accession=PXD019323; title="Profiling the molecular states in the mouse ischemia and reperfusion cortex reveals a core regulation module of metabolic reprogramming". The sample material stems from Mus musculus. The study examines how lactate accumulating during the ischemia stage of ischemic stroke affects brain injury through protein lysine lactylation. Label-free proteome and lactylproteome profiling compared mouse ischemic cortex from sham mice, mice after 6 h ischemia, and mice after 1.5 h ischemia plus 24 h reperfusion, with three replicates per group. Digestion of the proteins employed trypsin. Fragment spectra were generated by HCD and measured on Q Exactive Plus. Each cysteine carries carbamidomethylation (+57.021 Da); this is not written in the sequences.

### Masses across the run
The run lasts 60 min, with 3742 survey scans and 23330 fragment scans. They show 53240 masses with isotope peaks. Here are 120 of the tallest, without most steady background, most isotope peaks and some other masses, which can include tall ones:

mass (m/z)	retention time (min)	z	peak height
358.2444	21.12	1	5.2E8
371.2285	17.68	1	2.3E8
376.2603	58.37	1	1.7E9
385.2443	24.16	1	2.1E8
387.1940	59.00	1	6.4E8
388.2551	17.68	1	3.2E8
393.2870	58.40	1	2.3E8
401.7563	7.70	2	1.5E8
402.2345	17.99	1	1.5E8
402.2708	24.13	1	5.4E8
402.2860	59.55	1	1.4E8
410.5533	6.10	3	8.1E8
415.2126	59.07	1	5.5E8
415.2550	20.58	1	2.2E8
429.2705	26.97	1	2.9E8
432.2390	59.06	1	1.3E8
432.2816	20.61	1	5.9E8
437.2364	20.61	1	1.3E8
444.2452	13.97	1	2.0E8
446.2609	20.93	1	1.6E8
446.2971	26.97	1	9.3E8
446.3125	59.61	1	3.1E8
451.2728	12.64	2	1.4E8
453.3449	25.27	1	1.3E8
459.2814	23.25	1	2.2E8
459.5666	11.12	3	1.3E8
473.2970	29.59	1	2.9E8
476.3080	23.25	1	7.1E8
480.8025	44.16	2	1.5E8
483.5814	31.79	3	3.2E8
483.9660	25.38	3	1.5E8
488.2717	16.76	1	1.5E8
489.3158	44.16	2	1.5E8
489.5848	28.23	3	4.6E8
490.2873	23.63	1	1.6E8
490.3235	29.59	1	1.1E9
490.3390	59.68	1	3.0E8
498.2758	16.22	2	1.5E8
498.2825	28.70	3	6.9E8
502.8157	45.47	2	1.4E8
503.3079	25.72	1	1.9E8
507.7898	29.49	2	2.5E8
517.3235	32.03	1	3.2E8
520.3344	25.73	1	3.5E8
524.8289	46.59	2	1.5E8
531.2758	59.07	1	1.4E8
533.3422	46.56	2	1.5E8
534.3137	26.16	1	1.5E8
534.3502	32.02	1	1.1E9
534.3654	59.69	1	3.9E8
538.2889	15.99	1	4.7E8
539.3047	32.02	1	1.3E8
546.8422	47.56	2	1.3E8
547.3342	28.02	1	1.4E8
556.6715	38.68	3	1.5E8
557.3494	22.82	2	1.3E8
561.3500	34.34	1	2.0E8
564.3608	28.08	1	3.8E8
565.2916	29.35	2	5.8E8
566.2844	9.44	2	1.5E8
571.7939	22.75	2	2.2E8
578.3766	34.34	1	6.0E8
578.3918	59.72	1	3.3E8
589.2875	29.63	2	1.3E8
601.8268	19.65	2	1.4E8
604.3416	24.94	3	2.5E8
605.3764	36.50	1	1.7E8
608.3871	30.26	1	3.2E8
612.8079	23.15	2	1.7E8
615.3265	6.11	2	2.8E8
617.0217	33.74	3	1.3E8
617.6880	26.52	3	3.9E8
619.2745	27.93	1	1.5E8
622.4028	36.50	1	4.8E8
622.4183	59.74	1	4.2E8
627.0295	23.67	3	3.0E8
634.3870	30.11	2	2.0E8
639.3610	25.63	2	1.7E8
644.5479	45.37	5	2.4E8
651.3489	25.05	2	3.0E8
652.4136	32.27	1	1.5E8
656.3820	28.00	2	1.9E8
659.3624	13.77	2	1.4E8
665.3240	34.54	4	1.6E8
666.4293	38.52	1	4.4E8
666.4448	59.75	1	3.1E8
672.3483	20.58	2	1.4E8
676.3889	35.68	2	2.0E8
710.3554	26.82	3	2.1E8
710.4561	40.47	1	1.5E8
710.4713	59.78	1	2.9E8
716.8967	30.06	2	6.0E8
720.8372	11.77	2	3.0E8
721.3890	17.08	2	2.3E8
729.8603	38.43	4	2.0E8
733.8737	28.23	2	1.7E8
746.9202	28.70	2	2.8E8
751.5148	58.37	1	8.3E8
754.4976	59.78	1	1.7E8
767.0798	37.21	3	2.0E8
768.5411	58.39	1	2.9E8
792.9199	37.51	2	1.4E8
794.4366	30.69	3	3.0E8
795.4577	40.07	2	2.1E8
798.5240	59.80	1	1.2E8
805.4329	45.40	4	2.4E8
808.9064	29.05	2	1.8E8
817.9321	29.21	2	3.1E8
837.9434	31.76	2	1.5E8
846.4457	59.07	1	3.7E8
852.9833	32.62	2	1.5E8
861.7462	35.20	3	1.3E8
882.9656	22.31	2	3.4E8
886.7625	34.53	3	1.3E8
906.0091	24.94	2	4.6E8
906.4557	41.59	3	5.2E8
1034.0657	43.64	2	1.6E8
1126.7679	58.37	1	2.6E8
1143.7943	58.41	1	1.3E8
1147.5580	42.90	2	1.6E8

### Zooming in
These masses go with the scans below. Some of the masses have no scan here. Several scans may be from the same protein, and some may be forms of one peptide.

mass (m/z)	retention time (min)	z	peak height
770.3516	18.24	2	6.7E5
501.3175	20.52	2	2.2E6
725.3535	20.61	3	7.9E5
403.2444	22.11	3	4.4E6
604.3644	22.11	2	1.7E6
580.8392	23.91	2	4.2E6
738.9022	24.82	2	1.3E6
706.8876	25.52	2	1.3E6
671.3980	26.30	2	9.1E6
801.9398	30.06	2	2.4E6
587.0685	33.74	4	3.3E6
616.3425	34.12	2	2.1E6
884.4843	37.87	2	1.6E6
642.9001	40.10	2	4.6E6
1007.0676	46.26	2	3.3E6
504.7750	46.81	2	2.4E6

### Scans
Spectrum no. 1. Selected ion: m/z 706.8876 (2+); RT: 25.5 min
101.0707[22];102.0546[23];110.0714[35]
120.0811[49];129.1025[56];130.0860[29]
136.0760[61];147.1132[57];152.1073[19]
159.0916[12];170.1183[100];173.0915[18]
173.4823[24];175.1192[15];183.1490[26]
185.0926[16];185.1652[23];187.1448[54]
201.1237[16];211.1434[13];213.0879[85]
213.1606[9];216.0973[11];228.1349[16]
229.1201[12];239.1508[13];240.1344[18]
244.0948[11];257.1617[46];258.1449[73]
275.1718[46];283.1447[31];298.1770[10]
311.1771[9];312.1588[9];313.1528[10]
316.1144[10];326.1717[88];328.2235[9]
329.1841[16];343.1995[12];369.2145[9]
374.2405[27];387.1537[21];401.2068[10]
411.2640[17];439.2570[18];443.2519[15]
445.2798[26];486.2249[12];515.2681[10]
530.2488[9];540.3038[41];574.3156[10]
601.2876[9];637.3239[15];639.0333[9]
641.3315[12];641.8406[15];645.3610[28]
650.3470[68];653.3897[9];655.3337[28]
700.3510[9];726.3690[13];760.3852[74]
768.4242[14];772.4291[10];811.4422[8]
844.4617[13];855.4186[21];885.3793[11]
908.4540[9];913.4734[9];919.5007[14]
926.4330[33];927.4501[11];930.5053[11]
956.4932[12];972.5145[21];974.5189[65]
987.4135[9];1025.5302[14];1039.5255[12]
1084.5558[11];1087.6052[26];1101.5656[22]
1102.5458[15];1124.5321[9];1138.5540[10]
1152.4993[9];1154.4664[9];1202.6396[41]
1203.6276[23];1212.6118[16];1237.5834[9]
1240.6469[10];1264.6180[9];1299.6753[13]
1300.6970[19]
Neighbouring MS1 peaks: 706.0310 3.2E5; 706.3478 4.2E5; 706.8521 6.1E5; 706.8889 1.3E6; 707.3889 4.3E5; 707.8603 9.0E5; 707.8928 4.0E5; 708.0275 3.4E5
Best candidate: LPDLK[hydroxyisobutyryl]DAEAVQK
Estimated probability: 0.90
From: Mitochondrial import receptor subunit TOM20 homolog (Tomm20, Q9DCC8)
Peak annotations:
m/z 101.0707: immonium Q
m/z 102.0546: immonium E
m/z 129.1025: y1-H2O
m/z 130.0860: y1-NH3
m/z 147.1132: y1
m/z 183.1490: a2
m/z 211.1434: b2
m/z 257.1617: y2-H2O
m/z 258.1449: y2-NH3
m/z 275.1718: y2
m/z 298.1770: a3
m/z 316.1144: internal DAE
m/z 326.1717: b3
m/z 374.2405: y3
m/z 387.1537: internal DAEA
m/z 401.2068: internal K[hydroxyisobutyryl]DA
m/z 411.2640: a4
m/z 439.2570: b4
m/z 443.2519: internal DLK[hydroxyisobutyryl]
m/z 445.2798: y4
m/z 530.2488: internal K[hydroxyisobutyryl]DAE
m/z 540.3038: internal PDLK[hydroxyisobutyryl]
m/z 574.3156: y5
m/z 641.3315: y11-H2O^2+
m/z 641.8406: y11-NH3^2+
m/z 645.3610: y6
m/z 650.3470: y11^2+
m/z 653.3897: b5
m/z 655.3337: internal PDLK[hydroxyisobutyryl]D
m/z 726.3690: internal PDLK[hydroxyisobutyryl]DA
m/z 760.3852: y7
m/z 768.4242: b6
m/z 956.4932: y8-H2O
m/z 974.5189: y8
m/z 1039.5255: b9
m/z 1087.6052: y9
m/z 1202.6396: y10
m/z 1299.6753: y11

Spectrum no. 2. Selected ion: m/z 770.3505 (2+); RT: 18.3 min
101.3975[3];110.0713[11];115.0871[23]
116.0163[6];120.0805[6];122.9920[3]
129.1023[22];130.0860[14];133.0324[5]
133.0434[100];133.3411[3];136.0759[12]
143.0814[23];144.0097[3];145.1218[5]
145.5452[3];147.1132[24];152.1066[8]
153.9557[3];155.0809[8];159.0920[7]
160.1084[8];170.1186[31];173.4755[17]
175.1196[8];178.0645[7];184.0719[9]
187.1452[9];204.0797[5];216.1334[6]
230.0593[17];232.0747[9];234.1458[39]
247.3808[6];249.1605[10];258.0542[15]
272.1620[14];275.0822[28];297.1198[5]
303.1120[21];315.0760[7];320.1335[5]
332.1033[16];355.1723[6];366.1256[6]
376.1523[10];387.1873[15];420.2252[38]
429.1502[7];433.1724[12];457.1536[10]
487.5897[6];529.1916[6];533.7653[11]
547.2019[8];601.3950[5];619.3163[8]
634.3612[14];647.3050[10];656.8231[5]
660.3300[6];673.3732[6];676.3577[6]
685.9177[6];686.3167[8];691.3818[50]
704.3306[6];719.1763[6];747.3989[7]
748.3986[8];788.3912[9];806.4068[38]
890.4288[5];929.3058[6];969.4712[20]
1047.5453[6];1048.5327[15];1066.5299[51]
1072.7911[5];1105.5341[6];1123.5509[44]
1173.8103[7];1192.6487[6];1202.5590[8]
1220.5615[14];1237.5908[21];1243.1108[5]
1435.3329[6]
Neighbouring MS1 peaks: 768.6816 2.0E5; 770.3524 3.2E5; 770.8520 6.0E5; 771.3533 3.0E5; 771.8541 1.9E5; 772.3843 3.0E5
Best candidate: AACNGPYDGK[hydroxyisobutyryl]WSK
Estimated probability: 0.90
From: Glyoxalase domain-containing protein 4 (Glod4, Q9CPV4)
Peak annotations:
m/z 115.0871: a2
m/z 129.1023: y1-H2O
m/z 130.0860: y1-NH3
m/z 133.0434: immonium C(cam)
m/z 136.0759: immonium Y
m/z 143.0814: b2
m/z 147.1132: y1
m/z 155.0809: internal GP
m/z 159.0920: immonium W
m/z 204.0797: internal AC-CO
m/z 216.1334: y2-H2O
m/z 232.0747: internal AC
m/z 234.1458: y2
m/z 272.1620: internal GK[hydroxyisobutyryl]
m/z 275.0822: internal CN
m/z 303.1120: b3
m/z 332.1033: internal CNG
m/z 376.1523: internal PYD
m/z 387.1873: internal DGK[hydroxyisobutyryl]
m/z 420.2252: y3
m/z 433.1724: internal GPYD
m/z 457.1536: b5-NH3
m/z 533.7653: y8^2+
m/z 634.3612: y4
m/z 647.3050: internal PYDGK[hydroxyisobutyryl]
m/z 673.3732: y5-H2O
m/z 691.3818: y5
m/z 788.3912: y6-H2O
m/z 806.4068: y6
m/z 969.4712: y7
m/z 1066.5299: y8
m/z 1105.5341: y9-H2O
m/z 1123.5509: y9
m/z 1220.5615: y10-NH3
m/z 1237.5908: y10

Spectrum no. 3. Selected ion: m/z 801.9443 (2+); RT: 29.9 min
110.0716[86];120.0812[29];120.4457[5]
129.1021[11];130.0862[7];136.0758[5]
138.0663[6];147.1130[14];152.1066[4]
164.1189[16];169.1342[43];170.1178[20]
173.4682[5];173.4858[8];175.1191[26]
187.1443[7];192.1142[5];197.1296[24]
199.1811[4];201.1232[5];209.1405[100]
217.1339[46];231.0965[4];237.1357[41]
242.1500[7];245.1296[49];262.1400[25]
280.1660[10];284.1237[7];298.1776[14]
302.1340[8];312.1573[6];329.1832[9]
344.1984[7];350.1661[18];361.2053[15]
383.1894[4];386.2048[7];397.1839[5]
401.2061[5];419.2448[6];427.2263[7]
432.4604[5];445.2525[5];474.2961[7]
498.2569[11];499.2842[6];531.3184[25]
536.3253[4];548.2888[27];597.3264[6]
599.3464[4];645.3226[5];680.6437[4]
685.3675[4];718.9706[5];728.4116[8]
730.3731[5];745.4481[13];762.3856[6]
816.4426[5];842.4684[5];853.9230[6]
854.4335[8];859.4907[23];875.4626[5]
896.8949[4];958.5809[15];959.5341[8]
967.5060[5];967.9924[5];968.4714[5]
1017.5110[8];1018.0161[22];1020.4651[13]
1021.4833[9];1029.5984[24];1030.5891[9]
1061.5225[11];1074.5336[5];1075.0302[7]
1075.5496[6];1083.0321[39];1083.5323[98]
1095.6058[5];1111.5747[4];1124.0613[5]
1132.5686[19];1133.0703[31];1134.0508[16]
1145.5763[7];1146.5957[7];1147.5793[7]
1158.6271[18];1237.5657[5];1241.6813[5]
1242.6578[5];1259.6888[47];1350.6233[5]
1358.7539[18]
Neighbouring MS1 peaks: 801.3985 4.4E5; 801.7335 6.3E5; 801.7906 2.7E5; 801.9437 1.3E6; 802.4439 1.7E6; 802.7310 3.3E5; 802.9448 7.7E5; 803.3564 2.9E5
Best candidate: FPVTEAVNK[hydroxyisobutyryl]GLVDK
Estimated probability: 0.90
From: Plectin (Plec, Q9QXS1)
Peak annotations:
m/z 120.0812: immonium F
m/z 129.1021: y1-H2O
m/z 130.0862: y1-NH3
m/z 147.1130: y1
m/z 217.1339: a2
m/z 245.1296: b2
m/z 262.1400: y2
m/z 280.1660: internal PVT-H2O
m/z 284.1237: internal TEA-H2O
m/z 298.1776: internal PVT
m/z 302.1340: internal TEA
m/z 344.1984: b3
m/z 361.2053: y3
m/z 386.2048: internal NK[hydroxyisobutyryl]G
m/z 401.2061: internal VTEA
m/z 445.2525: b4
m/z 474.2961: y4
m/z 498.2569: internal PVTEA
m/z 531.3184: y5
m/z 597.3264: internal PVTEAV
m/z 645.3226: b6
m/z 728.4116: y13^2+
m/z 745.4481: y6
m/z 842.4684: y7-NH3
m/z 859.4907: y7
m/z 1029.5984: y9
m/z 1111.5747: b10-H2O
m/z 1158.6271: y10
m/z 1241.6813: y11-H2O
m/z 1242.6578: b11
m/z 1259.6888: y11
m/z 1358.7539: y12

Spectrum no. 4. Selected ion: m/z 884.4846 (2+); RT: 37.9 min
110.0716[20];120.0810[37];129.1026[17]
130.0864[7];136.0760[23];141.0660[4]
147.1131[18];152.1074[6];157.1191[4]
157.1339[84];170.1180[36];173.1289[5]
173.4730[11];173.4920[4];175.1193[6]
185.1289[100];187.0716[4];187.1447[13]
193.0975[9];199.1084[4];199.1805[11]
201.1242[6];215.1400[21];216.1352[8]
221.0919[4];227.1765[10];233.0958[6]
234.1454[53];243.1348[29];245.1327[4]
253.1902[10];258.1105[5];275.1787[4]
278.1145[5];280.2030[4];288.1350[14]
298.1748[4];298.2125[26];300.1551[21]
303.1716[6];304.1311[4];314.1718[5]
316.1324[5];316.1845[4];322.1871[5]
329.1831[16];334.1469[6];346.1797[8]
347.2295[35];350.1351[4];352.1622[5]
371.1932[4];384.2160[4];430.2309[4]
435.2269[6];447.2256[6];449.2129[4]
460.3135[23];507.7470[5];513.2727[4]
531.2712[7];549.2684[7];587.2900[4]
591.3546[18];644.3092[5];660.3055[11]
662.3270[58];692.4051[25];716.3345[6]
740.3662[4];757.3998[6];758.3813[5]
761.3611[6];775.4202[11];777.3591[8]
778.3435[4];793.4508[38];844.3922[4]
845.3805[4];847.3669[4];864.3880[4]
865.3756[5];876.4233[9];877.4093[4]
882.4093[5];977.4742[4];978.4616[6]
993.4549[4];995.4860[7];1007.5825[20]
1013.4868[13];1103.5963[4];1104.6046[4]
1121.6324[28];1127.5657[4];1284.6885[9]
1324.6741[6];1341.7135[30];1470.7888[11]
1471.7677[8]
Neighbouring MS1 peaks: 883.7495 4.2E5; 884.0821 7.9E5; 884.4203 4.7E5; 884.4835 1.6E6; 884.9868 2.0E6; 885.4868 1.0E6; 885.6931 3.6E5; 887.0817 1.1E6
Best candidate: ALLEGYNK[hydroxyisobutyryl]TTMLLSK
Estimated probability: 0.90
From: Dynactin subunit 3 (Dctn3, Q9Z0Y1)
Peak annotations:
m/z 129.1026: y1-H2O
m/z 130.0864: y1-NH3
m/z 136.0760: immonium Y
m/z 147.1131: y1
m/z 157.1339: a2
m/z 173.1289: internal LS-CO
m/z 185.1289: b2
m/z 187.0716: internal EG
m/z 193.0975: internal GY-CO
m/z 199.1805: internal LL-CO
m/z 201.1242: internal LS
m/z 215.1400: internal LE-CO
m/z 216.1352: y2-H2O
m/z 221.0919: internal GY
m/z 227.1765: internal LL
m/z 233.0958: internal TM
m/z 234.1454: y2
m/z 243.1348: internal LE
m/z 245.1327: internal ML
m/z 278.1145: internal YN
m/z 280.2030: b3-H2O
m/z 298.1748: internal K[hydroxyisobutyryl]T-H2O
m/z 298.2125: b3
m/z 300.1551: internal LEG
m/z 316.1845: internal K[hydroxyisobutyryl]T
m/z 329.1831: internal NK[hydroxyisobutyryl]
m/z 346.1797: internal TML
m/z 347.2295: y3
m/z 350.1351: internal EGY
m/z 430.2309: internal NK[hydroxyisobutyryl]T
m/z 447.2256: internal TTML
m/z 460.3135: y4
m/z 549.2684: internal GYNK[hydroxyisobutyryl]
m/z 591.3546: y5
m/z 692.4051: y6
m/z 793.4508: y7
m/z 1007.5825: y8
m/z 1104.6046: y9-NH3
m/z 1121.6324: y9
m/z 1284.6885: y10
m/z 1324.6741: y11-NH3
m/z 1341.7135: y11

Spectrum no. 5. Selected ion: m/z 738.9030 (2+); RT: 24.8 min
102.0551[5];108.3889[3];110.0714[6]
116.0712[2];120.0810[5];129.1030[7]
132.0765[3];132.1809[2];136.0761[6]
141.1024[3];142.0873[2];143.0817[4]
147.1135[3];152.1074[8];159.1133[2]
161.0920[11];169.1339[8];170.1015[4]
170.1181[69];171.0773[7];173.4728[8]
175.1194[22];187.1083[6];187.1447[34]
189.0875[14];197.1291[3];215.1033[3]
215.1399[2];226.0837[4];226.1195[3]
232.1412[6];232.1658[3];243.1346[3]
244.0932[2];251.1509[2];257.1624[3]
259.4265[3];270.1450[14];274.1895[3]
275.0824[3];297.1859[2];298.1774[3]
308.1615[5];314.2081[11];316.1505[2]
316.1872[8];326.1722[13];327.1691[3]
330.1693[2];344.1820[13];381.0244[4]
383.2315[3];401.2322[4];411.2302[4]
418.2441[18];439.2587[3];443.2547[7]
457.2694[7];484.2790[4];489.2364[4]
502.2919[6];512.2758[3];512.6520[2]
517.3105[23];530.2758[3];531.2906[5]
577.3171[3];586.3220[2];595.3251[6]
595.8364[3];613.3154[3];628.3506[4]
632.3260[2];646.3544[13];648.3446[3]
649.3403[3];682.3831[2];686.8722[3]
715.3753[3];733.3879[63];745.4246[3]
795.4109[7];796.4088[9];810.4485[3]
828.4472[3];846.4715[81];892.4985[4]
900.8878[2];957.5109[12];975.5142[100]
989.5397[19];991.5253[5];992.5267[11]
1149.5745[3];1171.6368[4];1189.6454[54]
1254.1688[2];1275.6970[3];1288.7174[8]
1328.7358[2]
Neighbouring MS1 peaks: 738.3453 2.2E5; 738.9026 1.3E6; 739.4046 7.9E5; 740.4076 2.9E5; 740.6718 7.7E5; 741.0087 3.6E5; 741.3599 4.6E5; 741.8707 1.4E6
Best candidate: TSVK[hydroxyisobutyryl]ELSEVGSVR
Estimated probability: 0.90
From: Plectin (Plec, Q9QXS1)
Peak annotations:
m/z 102.0551: immonium E
m/z 159.1133: internal SV-CO
m/z 161.0920: a2
m/z 171.0773: b2-H2O
m/z 175.1194: y1
m/z 187.1083: internal SV
m/z 189.0875: b2
m/z 215.1399: internal EL-CO
m/z 243.1346: internal EL
m/z 257.1624: y2-NH3
m/z 270.1450: b3-H2O
m/z 274.1895: y2
m/z 314.2081: internal VK[hydroxyisobutyryl]
m/z 316.1505: internal SEV
m/z 316.1872: internal K[hydroxyisobutyryl]E-CO
m/z 326.1722: internal K[hydroxyisobutyryl]E-H2O
m/z 330.1693: internal ELS
m/z 344.1820: internal K[hydroxyisobutyryl]E
m/z 418.2441: y4
m/z 439.2587: internal K[hydroxyisobutyryl]EL-H2O
m/z 443.2547: internal VK[hydroxyisobutyryl]E
m/z 457.2694: internal K[hydroxyisobutyryl]EL
m/z 484.2790: b4-H2O
m/z 502.2919: b4
m/z 517.3105: y5
m/z 586.3220: y10-H2O^2+
m/z 595.3251: y10^2+
m/z 613.3154: b5-H2O
m/z 646.3544: y6
m/z 715.3753: y7-H2O
m/z 733.3879: y7
m/z 846.4715: y8
m/z 957.5109: y9-H2O
m/z 975.5142: y9
m/z 1171.6368: y10-H2O
m/z 1189.6454: y10
m/z 1288.7174: y11

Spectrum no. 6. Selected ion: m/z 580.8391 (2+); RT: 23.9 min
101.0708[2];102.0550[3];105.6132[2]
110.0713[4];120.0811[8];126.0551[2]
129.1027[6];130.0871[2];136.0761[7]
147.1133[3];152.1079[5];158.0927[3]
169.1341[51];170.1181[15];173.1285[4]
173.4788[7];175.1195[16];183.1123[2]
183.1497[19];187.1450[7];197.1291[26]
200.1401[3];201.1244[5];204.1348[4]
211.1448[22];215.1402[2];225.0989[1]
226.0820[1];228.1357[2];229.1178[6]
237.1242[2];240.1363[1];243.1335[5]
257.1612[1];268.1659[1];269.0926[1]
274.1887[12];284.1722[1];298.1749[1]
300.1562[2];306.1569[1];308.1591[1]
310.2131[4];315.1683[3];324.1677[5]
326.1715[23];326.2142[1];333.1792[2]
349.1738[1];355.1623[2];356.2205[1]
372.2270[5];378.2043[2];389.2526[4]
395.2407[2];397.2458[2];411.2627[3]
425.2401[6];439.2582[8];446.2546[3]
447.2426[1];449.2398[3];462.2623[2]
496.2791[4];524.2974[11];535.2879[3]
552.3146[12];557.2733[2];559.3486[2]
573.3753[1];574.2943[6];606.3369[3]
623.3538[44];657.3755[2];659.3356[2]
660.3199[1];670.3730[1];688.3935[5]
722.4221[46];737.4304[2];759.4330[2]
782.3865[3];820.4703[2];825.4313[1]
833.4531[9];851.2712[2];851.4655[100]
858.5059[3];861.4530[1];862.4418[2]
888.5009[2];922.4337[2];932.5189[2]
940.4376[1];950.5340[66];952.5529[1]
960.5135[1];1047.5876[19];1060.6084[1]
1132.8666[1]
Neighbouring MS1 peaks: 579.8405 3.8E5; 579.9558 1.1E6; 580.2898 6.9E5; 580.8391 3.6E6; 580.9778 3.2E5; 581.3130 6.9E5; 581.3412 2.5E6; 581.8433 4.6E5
Best candidate: LPVEVAYK[hydroxyisobutyryl]R
Estimated probability: 0.90
From: Plectin (Plec, Q9QXS1)
Peak annotations:
m/z 102.0550: immonium E
m/z 136.0761: immonium Y
m/z 158.0927: y1-NH3
m/z 169.1341: internal PV-CO
m/z 175.1195: y1
m/z 183.1497: a2
m/z 197.1291: internal PV
m/z 201.1244: internal VE-CO
m/z 211.1448: b2
m/z 229.1178: internal VE
m/z 300.1562: internal EVA
m/z 308.1591: internal PVE-H2O
m/z 310.2131: b3
m/z 326.1715: internal PVE
m/z 372.2270: y2-NH3
m/z 378.2043: internal YK[hydroxyisobutyryl]
m/z 389.2526: y2
m/z 411.2627: a4
m/z 425.2401: internal PVEV
m/z 439.2582: b4
m/z 449.2398: internal AYK[hydroxyisobutyryl]
m/z 496.2791: internal PVEVA
m/z 524.2974: y8^2+
m/z 535.2879: y3-NH3
m/z 552.3146: y3
m/z 623.3538: y4
m/z 722.4221: y5
m/z 833.4531: y6-H2O
m/z 851.4655: y6
m/z 932.5189: y7-H2O
m/z 950.5340: y7
m/z 1047.5876: y8

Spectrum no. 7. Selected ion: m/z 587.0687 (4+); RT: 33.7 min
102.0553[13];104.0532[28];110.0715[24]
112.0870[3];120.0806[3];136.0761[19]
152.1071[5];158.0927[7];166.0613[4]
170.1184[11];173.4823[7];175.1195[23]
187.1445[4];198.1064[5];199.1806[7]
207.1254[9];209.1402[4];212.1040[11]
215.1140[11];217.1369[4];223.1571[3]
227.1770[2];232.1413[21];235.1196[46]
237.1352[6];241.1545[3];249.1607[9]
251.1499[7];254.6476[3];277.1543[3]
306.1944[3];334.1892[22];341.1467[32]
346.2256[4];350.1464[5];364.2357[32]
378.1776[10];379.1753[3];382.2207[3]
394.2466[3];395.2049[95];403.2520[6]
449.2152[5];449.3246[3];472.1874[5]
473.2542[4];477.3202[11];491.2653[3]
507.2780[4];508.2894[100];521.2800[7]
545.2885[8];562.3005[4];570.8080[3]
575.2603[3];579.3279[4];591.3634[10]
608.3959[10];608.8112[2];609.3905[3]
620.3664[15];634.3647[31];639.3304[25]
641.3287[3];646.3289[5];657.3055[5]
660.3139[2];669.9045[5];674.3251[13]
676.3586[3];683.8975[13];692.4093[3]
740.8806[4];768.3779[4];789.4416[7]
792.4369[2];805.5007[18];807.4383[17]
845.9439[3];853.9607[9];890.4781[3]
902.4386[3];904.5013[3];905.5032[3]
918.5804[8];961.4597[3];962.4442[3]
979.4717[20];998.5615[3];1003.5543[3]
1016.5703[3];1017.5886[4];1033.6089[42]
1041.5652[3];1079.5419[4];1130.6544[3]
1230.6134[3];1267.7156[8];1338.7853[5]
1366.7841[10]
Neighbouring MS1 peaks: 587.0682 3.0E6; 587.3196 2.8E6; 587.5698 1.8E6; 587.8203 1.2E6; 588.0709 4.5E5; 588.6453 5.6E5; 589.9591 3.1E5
Best candidate: LIHLNK[hydroxyisobutyryl]IDPHVPNEMLYGR
Estimated probability: 0.90
From: Glutathione S-transferase LANCL1 (Lancl1, O89112)
Peak annotations:
m/z 102.0553: immonium E
m/z 104.0532: immonium M
m/z 110.0715: immonium H
m/z 112.0870: immonium R-NH3
m/z 136.0761: immonium Y
m/z 158.0927: y1-NH3
m/z 175.1195: y1
m/z 198.1064: y3^2+
m/z 199.1806: a2
m/z 207.1254: internal PH-CO
m/z 209.1402: internal HV-CO
m/z 212.1040: internal PN
m/z 215.1140: y2-NH3
m/z 223.1571: internal IH-CO
m/z 227.1770: b2
m/z 232.1413: y2
m/z 235.1196: internal PH
m/z 237.1352: internal HV
m/z 249.1607: internal LY-CO
m/z 251.1499: internal IH
m/z 254.6476: y4^2+
m/z 277.1543: internal LY
m/z 334.1892: internal PHV
m/z 341.1467: internal PNE
m/z 346.2256: b3-H2O
m/z 350.1464: internal DPH
m/z 364.2357: b3
m/z 378.1776: y3-NH3
m/z 394.2466: b6-H2O^2+
m/z 395.2049: y3
m/z 403.2520: b6^2+
m/z 449.2152: internal DPHV
m/z 449.3246: a4
m/z 472.1874: internal PNEM
m/z 477.3202: b4
m/z 491.2653: y4-NH3
m/z 508.2894: y4
m/z 545.2885: internal PHVPN
m/z 579.3279: internal HLNK[hydroxyisobutyryl]
m/z 591.3634: b5
m/z 634.3647: b10^2+
m/z 639.3304: y5
m/z 674.3251: internal PHVPNE
m/z 683.8975: b11^2+
m/z 768.3779: y6
m/z 789.4416: b13^2+
m/z 805.5007: b6
m/z 853.9607: b14^2+
m/z 918.5804: b7
m/z 961.4597: y8-H2O
m/z 962.4442: y8-NH3
m/z 979.4717: y8
m/z 1033.6089: b8
m/z 1130.6544: b9
m/z 1267.7156: b10
m/z 1338.7853: a11
m/z 1366.7841: b11

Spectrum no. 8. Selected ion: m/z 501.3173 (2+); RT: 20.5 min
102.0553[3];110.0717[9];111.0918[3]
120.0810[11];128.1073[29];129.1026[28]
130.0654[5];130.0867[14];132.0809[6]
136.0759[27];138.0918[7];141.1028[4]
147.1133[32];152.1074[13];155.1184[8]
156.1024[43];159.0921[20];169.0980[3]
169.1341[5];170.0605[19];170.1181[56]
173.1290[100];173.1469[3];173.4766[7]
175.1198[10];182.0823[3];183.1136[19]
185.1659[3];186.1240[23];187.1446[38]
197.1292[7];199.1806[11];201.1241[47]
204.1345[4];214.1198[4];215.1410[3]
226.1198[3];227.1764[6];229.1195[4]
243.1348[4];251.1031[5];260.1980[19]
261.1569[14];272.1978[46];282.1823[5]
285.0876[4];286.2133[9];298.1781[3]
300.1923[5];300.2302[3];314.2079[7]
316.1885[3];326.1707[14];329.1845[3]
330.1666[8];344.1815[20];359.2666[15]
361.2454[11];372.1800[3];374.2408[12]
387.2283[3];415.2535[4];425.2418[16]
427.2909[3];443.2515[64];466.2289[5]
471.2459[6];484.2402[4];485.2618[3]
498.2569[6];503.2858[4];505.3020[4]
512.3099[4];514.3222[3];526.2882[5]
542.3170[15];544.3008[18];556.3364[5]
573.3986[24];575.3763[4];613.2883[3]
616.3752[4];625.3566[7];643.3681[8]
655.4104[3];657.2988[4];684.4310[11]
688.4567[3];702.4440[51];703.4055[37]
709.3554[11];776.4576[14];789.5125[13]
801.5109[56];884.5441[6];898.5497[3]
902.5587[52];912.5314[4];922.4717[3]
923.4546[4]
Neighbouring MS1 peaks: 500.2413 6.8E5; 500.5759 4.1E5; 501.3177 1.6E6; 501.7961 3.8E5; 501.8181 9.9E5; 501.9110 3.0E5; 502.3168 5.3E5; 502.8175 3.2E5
Best candidate: VTVEK[hydroxyisobutyryl]VIK
Estimated probability: 0.90
From: Plectin (Plec, Q9QXS1)
Peak annotations:
m/z 102.0553: immonium E
m/z 129.1026: y1-H2O
m/z 130.0867: y1-NH3
m/z 147.1133: y1
m/z 173.1290: a2
m/z 183.1136: b2-H2O
m/z 201.1241: b2
m/z 260.1980: y2
m/z 272.1978: a3
m/z 282.1823: b3-H2O
m/z 300.1923: b3
m/z 330.1666: internal TVE
m/z 359.2666: y3
m/z 425.2418: internal VEK[hydroxyisobutyryl]-H2O
m/z 427.2909: internal K[hydroxyisobutyryl]VI
m/z 443.2515: internal VEK[hydroxyisobutyryl]
m/z 542.3170: internal VEK[hydroxyisobutyryl]V
m/z 544.3008: internal TVEK[hydroxyisobutyryl]
m/z 556.3364: internal EK[hydroxyisobutyryl]VI
m/z 573.3986: y4
m/z 625.3566: b5-H2O
m/z 643.3681: b5
m/z 684.4310: y5-H2O
m/z 702.4440: y5
m/z 801.5109: y6
m/z 884.5441: y7-H2O
m/z 902.5587: y7

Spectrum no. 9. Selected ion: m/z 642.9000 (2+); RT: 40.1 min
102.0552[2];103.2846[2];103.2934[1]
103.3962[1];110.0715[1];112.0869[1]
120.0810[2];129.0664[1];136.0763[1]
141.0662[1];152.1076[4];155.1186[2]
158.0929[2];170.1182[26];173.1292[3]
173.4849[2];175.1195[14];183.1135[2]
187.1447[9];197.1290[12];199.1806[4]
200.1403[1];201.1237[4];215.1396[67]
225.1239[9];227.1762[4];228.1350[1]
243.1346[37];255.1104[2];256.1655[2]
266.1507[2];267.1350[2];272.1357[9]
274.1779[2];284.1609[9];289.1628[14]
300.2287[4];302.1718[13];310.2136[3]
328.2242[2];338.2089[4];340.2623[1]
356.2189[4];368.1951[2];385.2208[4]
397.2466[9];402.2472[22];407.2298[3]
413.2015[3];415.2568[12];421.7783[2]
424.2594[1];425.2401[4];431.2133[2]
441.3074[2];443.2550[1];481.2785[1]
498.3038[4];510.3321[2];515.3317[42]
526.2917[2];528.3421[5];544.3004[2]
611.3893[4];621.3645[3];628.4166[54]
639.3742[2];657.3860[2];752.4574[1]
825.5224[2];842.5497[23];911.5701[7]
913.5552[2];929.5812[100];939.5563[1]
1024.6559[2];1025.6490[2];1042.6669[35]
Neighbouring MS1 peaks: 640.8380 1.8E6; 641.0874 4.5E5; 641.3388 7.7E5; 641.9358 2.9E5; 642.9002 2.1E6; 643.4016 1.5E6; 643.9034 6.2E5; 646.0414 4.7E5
Best candidate: ELISK[hydroxyisobutyryl]ILLNR
Estimated probability: 0.90
From: Alpha-1-antitrypsin 1-2 (Serpina1b, P22599)
Peak annotations:
m/z 102.0552: a1
m/z 112.0869: immonium R-NH3
m/z 158.0929: y1-NH3
m/z 173.1292: internal IS-CO
m/z 175.1195: y1
m/z 183.1135: internal IS-H2O
m/z 199.1806: internal LI-CO
m/z 200.1403: internal LN-CO
m/z 201.1237: internal IS
m/z 215.1396: a2
m/z 225.1239: b2-H2O
m/z 227.1762: internal LI
m/z 228.1350: internal LN
m/z 243.1346: b2
m/z 272.1357: y2-NH3
m/z 274.1779: internal SK[hydroxyisobutyryl]-CO
m/z 284.1609: internal SK[hydroxyisobutyryl]-H2O
m/z 289.1628: y2
m/z 302.1718: internal SK[hydroxyisobutyryl]
m/z 328.2242: a3
m/z 338.2089: b3-H2O
m/z 340.2623: internal ILL
m/z 356.2189: b3
m/z 385.2208: y3-NH3
m/z 402.2472: y3
m/z 415.2568: a4
m/z 421.7783: y6^2+
m/z 425.2401: b4-H2O
m/z 441.3074: internal K[hydroxyisobutyryl]IL
m/z 443.2550: b4
m/z 498.3038: y4-NH3
m/z 515.3317: y4
m/z 528.3421: internal LISK[hydroxyisobutyryl]
m/z 611.3893: y5-NH3
m/z 628.4166: y5
m/z 639.3742: b5-H2O
m/z 657.3860: b5
m/z 752.4574: b6-H2O
m/z 825.5224: y6-NH3
m/z 842.5497: y6
m/z 911.5701: y7-H2O
m/z 929.5812: y7
m/z 1024.6559: y8-H2O
m/z 1042.6669: y8

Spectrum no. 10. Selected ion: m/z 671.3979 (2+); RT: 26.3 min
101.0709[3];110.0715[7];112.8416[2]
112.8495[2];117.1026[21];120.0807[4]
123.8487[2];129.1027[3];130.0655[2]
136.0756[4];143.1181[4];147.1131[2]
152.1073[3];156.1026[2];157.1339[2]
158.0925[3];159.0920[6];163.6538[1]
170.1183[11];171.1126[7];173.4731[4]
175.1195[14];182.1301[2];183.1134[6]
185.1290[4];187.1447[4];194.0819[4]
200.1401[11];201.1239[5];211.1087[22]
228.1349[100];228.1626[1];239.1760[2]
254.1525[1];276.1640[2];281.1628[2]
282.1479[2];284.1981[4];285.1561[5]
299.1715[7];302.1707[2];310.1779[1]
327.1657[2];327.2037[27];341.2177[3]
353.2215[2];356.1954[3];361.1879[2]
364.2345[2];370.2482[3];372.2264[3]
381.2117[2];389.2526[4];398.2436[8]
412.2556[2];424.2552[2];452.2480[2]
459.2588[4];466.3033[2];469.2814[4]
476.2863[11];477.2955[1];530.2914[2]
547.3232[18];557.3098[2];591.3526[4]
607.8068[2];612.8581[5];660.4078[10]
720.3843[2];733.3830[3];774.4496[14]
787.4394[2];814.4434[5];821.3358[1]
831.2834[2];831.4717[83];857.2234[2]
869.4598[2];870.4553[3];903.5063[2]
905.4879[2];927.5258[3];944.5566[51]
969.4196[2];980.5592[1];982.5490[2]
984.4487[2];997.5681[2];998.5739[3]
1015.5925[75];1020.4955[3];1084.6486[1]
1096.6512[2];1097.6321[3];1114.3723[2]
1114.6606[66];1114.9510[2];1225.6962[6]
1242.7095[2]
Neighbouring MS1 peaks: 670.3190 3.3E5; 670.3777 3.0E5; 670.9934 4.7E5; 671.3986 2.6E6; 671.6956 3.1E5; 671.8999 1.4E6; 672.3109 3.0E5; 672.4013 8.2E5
Best candidate: VQVALGNIASK[hydroxyisobutyryl]R
Estimated probability: 0.90
From: Dynactin subunit 3 (Dctn3, Q9Z0Y1)
Peak annotations:
m/z 101.0709: immonium Q
m/z 143.1181: internal VA-CO
m/z 157.1339: internal AL-CO
m/z 158.0925: y1-NH3
m/z 171.1126: internal VA
m/z 175.1195: y1
m/z 185.1290: internal AL
m/z 200.1401: a2
m/z 211.1087: b2-NH3
m/z 228.1349: b2
m/z 284.1981: internal VAL
m/z 285.1561: internal LGN
m/z 299.1715: internal QVA
m/z 302.1707: internal SK[hydroxyisobutyryl]
m/z 310.1779: b3-NH3
m/z 327.2037: b3
m/z 341.2177: internal VALG
m/z 356.1954: internal ALGN
m/z 370.2482: a4
m/z 372.2264: y2-NH3
m/z 381.2117: b4-NH3
m/z 389.2526: y2
m/z 398.2436: b4
m/z 412.2556: internal QVAL
m/z 459.2588: y3-NH3
m/z 476.2863: y3
m/z 530.2914: y4-NH3
m/z 547.3232: y4
m/z 612.8581: y11-H2O^2+
m/z 660.4078: y5
m/z 774.4496: y6
m/z 814.4434: y7-NH3
m/z 831.4717: y7
m/z 927.5258: y8-NH3
m/z 944.5566: y8
m/z 998.5739: y9-NH3
m/z 1015.5925: y9
m/z 1096.6512: y10-H2O
m/z 1097.6321: y10-NH3
m/z 1114.6606: y10
m/z 1225.6962: y11-NH3

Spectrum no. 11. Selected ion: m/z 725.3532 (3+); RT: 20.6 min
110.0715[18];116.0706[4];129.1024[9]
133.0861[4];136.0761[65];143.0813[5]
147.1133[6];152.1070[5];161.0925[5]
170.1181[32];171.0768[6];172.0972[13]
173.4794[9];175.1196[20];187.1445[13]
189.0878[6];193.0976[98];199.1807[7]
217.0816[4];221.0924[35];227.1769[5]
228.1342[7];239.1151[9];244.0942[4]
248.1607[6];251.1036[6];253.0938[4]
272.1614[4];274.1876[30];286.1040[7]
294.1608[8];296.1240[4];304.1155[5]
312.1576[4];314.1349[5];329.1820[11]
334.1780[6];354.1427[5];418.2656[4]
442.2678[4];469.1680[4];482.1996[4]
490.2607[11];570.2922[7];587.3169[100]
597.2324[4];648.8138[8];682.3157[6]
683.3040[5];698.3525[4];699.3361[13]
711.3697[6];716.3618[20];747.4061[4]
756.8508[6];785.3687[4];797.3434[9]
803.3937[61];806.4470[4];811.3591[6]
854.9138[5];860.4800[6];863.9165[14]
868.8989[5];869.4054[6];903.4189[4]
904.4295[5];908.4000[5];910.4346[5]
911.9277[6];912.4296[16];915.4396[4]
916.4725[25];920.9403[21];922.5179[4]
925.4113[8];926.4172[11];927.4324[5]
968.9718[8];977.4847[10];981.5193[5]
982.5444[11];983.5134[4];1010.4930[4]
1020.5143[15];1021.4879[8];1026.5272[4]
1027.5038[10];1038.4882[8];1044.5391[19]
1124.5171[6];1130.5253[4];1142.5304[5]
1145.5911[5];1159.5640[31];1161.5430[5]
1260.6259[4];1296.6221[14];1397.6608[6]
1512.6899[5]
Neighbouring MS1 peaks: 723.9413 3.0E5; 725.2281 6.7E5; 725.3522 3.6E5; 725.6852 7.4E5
Best candidate: GYLNK[hydroxyisobutyryl]DTHDQLSEPSEVR
Estimated probability: 0.90
From: Plectin (Plec, Q9QXS1)
Peak annotations:
m/z 110.0715: immonium H
m/z 136.0761: immonium Y
m/z 175.1196: y1
m/z 189.0878: internal DT-CO
m/z 193.0976: a2
m/z 217.0816: internal DT
m/z 221.0924: b2
m/z 228.1342: internal LN
m/z 239.1151: internal TH
m/z 244.0942: internal DQ
m/z 253.0938: internal HD
m/z 274.1876: y2
m/z 294.1608: y5^2+
m/z 296.1240: internal SEP-H2O
m/z 314.1349: internal SEP
m/z 329.1820: internal NK[hydroxyisobutyryl]
m/z 334.1780: b3
m/z 354.1427: internal DTH
m/z 442.2678: internal LNK[hydroxyisobutyryl]
m/z 469.1680: internal DTHD
m/z 482.1996: internal THDQ
m/z 490.2607: y4
m/z 570.2922: y5-NH3
m/z 587.3169: y5
m/z 648.8138: y11^2+
m/z 698.3525: y6-H2O
m/z 699.3361: y12^2+
m/z 716.3618: y6
m/z 756.8508: y13^2+
m/z 785.3687: y7-H2O
m/z 803.3937: y7
m/z 854.9138: y14-H2O^2+
m/z 863.9165: y14^2+
m/z 911.9277: y15-H2O^2+
m/z 912.4296: y15-NH3^2+
m/z 916.4725: y8
m/z 920.9403: y15^2+
m/z 968.9718: y16-NH3^2+
m/z 977.4847: y16^2+
m/z 1026.5272: y9-H2O
m/z 1027.5038: y9-NH3
m/z 1044.5391: y9
m/z 1130.5253: b9
m/z 1142.5304: y10-NH3
m/z 1159.5640: y10
m/z 1296.6221: y11
m/z 1397.6608: y12
m/z 1512.6899: y13

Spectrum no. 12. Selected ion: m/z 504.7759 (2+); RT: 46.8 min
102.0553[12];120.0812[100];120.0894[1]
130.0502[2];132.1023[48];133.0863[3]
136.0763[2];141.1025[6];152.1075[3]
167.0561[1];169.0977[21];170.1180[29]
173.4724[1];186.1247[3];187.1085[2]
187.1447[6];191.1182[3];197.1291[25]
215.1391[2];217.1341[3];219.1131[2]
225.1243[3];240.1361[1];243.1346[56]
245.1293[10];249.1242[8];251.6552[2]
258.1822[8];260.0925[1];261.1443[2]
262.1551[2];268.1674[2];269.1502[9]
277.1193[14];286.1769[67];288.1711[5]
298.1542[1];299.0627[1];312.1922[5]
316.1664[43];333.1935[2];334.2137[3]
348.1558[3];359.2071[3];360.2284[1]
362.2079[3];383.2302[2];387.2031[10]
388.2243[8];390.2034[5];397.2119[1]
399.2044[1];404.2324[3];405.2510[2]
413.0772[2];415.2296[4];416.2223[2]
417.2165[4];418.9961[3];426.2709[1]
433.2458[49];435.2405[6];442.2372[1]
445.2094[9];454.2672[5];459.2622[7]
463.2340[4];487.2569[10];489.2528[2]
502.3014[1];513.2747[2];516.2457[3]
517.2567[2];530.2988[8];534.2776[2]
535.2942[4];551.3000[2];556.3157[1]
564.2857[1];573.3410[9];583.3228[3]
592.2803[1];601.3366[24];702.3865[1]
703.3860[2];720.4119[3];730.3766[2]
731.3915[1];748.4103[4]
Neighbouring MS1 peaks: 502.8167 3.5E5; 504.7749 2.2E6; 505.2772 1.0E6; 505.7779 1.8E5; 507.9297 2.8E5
Best candidate: AK[hydroxyisobutyryl]FPAFEL
Estimated probability: 0.85
From: Glutathione S-transferase LANCL1 (Lancl1, O89112)
Peak annotations:
m/z 102.0553: immonium E
m/z 120.0812: immonium F
m/z 132.1023: y1
m/z 141.1025: internal PA-CO
m/z 169.0977: internal PA
m/z 191.1182: internal AF-CO
m/z 217.1341: internal FP-CO
m/z 219.1131: internal AF
m/z 243.1346: y2-H2O
m/z 245.1293: internal FP
m/z 249.1242: internal FE-CO
m/z 258.1822: a2
m/z 261.1443: y2
m/z 268.1674: b2-H2O
m/z 269.1502: b2-NH3
m/z 277.1193: internal FE
m/z 286.1769: b2
m/z 316.1664: internal FPA
m/z 334.2137: internal K[hydroxyisobutyryl]F-CO
m/z 348.1558: internal AFE
m/z 362.2079: internal K[hydroxyisobutyryl]F
m/z 390.2034: y3-H2O
m/z 405.2510: a3
m/z 416.2223: b3-NH3
m/z 433.2458: b3
m/z 445.2094: internal PAFE
m/z 459.2622: internal K[hydroxyisobutyryl]FP
m/z 463.2340: internal FPAF
m/z 502.3014: a4
m/z 513.2747: b4-NH3
m/z 530.2988: b4
m/z 573.3410: a5
m/z 583.3228: b5-H2O
m/z 601.3366: b5
m/z 720.4119: a6
m/z 748.4103: b6

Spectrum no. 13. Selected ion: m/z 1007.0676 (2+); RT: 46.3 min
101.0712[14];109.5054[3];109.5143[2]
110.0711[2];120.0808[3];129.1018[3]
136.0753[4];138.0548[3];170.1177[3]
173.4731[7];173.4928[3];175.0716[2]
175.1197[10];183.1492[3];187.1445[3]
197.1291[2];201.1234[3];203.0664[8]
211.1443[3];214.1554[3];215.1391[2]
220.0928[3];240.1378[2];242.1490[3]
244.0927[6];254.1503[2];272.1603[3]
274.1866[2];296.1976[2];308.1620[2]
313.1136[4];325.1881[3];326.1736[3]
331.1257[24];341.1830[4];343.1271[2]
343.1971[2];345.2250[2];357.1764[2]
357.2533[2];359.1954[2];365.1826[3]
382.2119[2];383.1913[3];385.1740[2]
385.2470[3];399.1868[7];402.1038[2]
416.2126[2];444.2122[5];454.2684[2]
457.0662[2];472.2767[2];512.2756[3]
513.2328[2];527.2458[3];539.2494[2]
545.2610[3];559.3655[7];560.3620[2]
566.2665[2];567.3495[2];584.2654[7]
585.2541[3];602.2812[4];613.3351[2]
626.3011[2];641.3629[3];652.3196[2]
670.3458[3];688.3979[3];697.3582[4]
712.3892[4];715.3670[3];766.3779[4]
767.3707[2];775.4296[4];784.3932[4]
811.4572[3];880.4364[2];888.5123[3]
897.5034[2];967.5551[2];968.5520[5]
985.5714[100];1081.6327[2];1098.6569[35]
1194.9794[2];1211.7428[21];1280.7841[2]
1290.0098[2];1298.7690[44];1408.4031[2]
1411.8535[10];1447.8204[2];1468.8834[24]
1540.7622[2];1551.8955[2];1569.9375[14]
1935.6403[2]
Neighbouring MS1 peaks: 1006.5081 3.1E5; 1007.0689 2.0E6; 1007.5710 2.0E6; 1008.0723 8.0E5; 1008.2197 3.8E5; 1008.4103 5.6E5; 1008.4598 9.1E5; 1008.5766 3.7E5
Best candidate: SDQLTGLSLLPLSEK[hydroxyisobutyryl]AVR
Estimated probability: 0.90
From: Plectin (Plec, Q9QXS1)
Peak annotations:
m/z 101.0712: immonium Q
m/z 175.0716: a2
m/z 175.1197: y1
m/z 183.1492: internal LP-CO
m/z 187.1445: internal LT-CO
m/z 197.1291: internal LT-H2O
m/z 201.1234: internal LS
m/z 203.0664: b2
m/z 211.1443: internal LP
m/z 214.1554: internal QL-CO
m/z 215.1391: internal LT
m/z 242.1490: internal QL
m/z 244.0927: internal DQ
m/z 254.1503: internal LTG-H2O
m/z 272.1603: internal LTG
m/z 274.1866: y2
m/z 313.1136: b3-H2O
m/z 325.1881: internal QLT-H2O
m/z 331.1257: b3
m/z 343.1971: internal QLT
m/z 345.2250: y3
m/z 357.1764: internal DQL
m/z 359.1954: internal TGLS
m/z 385.2470: internal K[hydroxyisobutyryl]AV
m/z 416.2126: a4
m/z 444.2122: b4
m/z 527.2458: b5-H2O
m/z 545.2610: b5
m/z 559.3655: y4
m/z 584.2654: b6-H2O
m/z 585.2541: b6-NH3
m/z 602.2812: b6
m/z 688.3979: y5
m/z 697.3582: b7-H2O
m/z 712.3892: internal PLSEK[hydroxyisobutyryl]A
m/z 715.3670: b7
m/z 775.4296: y6
m/z 784.3932: b8-H2O
m/z 888.5123: y7
m/z 967.5551: y8-H2O
m/z 968.5520: y8-NH3
m/z 985.5714: y8
m/z 1081.6327: y9-NH3
m/z 1098.6569: y9
m/z 1211.7428: y10
m/z 1298.7690: y11
m/z 1411.8535: y12
m/z 1468.8834: y13
m/z 1551.8955: y14-H2O
m/z 1569.9375: y14

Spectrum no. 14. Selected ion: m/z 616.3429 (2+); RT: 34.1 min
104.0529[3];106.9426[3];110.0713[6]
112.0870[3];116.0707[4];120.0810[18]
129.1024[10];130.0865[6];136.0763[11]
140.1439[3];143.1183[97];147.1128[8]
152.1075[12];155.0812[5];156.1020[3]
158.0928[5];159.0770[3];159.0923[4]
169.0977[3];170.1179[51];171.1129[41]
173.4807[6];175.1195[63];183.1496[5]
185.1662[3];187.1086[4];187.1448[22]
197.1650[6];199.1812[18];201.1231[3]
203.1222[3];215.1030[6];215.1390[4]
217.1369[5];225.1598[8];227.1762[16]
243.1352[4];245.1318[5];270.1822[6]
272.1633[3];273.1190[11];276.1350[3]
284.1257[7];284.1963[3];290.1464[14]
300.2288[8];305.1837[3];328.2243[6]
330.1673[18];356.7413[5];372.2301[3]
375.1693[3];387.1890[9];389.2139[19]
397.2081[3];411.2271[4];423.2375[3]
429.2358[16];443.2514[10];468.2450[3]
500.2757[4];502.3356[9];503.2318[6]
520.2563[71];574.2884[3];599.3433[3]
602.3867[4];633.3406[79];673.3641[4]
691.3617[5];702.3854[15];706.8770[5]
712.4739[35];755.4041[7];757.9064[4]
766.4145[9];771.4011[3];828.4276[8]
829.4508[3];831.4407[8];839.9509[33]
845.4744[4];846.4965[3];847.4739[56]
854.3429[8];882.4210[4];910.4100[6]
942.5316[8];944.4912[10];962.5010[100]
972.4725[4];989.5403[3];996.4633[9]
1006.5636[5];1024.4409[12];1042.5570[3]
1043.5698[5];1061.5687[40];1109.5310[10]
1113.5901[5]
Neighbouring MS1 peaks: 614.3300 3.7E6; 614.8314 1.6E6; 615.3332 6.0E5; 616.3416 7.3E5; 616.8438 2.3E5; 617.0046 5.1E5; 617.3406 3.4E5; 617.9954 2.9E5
Best candidate: GLVDK[hydroxyisobutyryl]IMVDR
Estimated probability: 0.90
From: Plectin (Plec, Q9QXS1)
Peak annotations:
m/z 104.0529: immonium M
m/z 112.0870: immonium R-NH3
m/z 143.1183: a2
m/z 158.0928: y1-NH3
m/z 171.1129: b2
m/z 175.1195: y1
m/z 187.1086: internal VD-CO
m/z 215.1030: internal VD
m/z 217.1369: internal IM-CO
m/z 245.1318: internal IM
m/z 270.1822: b3
m/z 273.1190: y2-NH3
m/z 290.1464: y2
m/z 300.2288: internal K[hydroxyisobutyryl]I-CO
m/z 328.2243: internal K[hydroxyisobutyryl]I
m/z 330.1673: internal DK[hydroxyisobutyryl]
m/z 389.2139: y3
m/z 429.2358: internal VDK[hydroxyisobutyryl]
m/z 443.2514: internal DK[hydroxyisobutyryl]I
m/z 503.2318: y4-NH3
m/z 520.2563: y4
m/z 574.2884: internal DK[hydroxyisobutyryl]IM
m/z 599.3433: b5
m/z 633.3406: y5
m/z 847.4739: y6
m/z 942.5316: b8
m/z 944.4912: y7-H2O
m/z 962.5010: y7
m/z 1061.5687: y8

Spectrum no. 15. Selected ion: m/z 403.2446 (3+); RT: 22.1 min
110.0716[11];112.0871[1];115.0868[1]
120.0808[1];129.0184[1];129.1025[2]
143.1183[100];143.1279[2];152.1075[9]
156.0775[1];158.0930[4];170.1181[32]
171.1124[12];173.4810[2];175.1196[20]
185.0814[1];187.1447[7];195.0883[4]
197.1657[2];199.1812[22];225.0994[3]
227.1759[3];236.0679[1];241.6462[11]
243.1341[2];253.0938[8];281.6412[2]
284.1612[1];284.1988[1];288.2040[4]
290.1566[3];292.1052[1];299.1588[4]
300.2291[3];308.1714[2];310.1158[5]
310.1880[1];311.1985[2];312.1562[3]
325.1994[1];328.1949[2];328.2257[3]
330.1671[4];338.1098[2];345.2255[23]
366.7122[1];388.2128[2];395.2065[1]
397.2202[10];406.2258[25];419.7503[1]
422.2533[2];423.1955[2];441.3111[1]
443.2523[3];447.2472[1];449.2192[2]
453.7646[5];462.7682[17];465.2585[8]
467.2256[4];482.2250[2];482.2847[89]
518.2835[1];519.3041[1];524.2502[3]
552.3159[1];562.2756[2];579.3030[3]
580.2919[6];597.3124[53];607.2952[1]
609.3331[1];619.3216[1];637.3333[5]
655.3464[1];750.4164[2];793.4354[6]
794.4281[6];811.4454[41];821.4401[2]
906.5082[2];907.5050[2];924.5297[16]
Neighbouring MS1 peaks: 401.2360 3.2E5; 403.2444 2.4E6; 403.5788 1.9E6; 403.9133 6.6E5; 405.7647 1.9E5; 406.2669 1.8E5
Best candidate: GLILK[hydroxyisobutyryl]DHGIR
Estimated probability: 0.90
From: Plectin (Plec, Q9QXS1)
Peak annotations:
m/z 110.0716: immonium H
m/z 112.0871: immonium R-NH3
m/z 143.1183: a2
m/z 158.0930: y1-NH3
m/z 171.1124: b2
m/z 175.1196: y1
m/z 195.0883: internal HG
m/z 199.1812: internal LI-CO
m/z 225.0994: internal DH-CO
m/z 227.1759: internal LI
m/z 241.6462: y4^2+
m/z 253.0938: internal DH
m/z 284.1988: b3
m/z 288.2040: y2
m/z 290.1566: y5-H2O^2+
m/z 299.1588: y5^2+
m/z 300.2291: internal LK[hydroxyisobutyryl]-CO
m/z 308.1714: internal HGI
m/z 310.1158: internal DHG
m/z 328.1949: y3-NH3
m/z 328.2257: internal LK[hydroxyisobutyryl]
m/z 330.1671: internal K[hydroxyisobutyryl]D
m/z 345.2255: y3
m/z 397.2202: y6-H2O^2+
m/z 406.2258: y6^2+
m/z 441.3111: internal ILK[hydroxyisobutyryl]
m/z 443.2523: internal LK[hydroxyisobutyryl]D
m/z 453.7646: y7-H2O^2+
m/z 462.7682: y7^2+
m/z 465.2585: y4-NH3
m/z 467.2256: internal K[hydroxyisobutyryl]DH
m/z 482.2847: y4
m/z 524.2502: internal K[hydroxyisobutyryl]DHG
m/z 579.3030: y5-H2O
m/z 597.3124: y5
m/z 793.4354: y6-H2O
m/z 811.4454: y6
m/z 907.5050: y7-NH3
m/z 924.5297: y7

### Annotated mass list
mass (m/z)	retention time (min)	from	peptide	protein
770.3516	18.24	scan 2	AACNGPYDGK[hydroxyisobutyryl]WSK	Glod4
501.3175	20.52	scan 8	VTVEK[hydroxyisobutyryl]VIK	Plec
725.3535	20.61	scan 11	GYLNK[hydroxyisobutyryl]DTHDQLSEPSEVR	Plec
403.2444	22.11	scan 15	GLILK[hydroxyisobutyryl]DHGIR	Plec
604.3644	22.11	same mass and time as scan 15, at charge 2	GLILK[hydroxyisobutyryl]DHGIR	Plec
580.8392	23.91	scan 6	LPVEVAYK[hydroxyisobutyryl]R	Plec
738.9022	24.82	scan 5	TSVK[hydroxyisobutyryl]ELSEVGSVR	Plec
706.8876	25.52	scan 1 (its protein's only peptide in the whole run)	LPDLK[hydroxyisobutyryl]DAEAVQK	Tomm20 (rests on one peptide)
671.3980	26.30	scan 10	VQVALGNIASK[hydroxyisobutyryl]R	Dctn3
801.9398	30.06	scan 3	FPVTEAVNK[hydroxyisobutyryl]GLVDK	Plec
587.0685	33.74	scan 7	LIHLNK[hydroxyisobutyryl]IDPHVPNEMLYGR	Lancl1
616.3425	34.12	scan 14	GLVDK[hydroxyisobutyryl]IMVDR	Plec
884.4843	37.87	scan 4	ALLEGYNK[hydroxyisobutyryl]TTMLLSK	Dctn3
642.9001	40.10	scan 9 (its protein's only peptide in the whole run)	ELISK[hydroxyisobutyryl]ILLNR	Serpina1b (rests on one peptide)
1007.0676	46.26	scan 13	SDQLTGLSLLPLSEK[hydroxyisobutyryl]AVR	Plec
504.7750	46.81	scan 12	AK[hydroxyisobutyryl]FPAFEL	Lancl1

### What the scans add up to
- Scans 3, 5, 6, 8, 11, 13, 14 and 15: 8 peptides of Plectin (Plec, Q9QXS1). These scans cover residues 3345-3362, 3423-3430, 3480-3492, 3971-3988, 4176-4185, 4205-4213 and 4474-4492 of its 4691 residues.
- Scans 4 and 10: 2 peptides of Dynactin subunit 3 (Dctn3, Q9Z0Y1). These scans cover residues 40-51 and 149-163 of its 186 residues.
- Scans 7 and 12: 2 peptides of Glutathione S-transferase LANCL1 (Lancl1, O89112). These scans cover residues 137-155 and 392-399 of its 399 residues.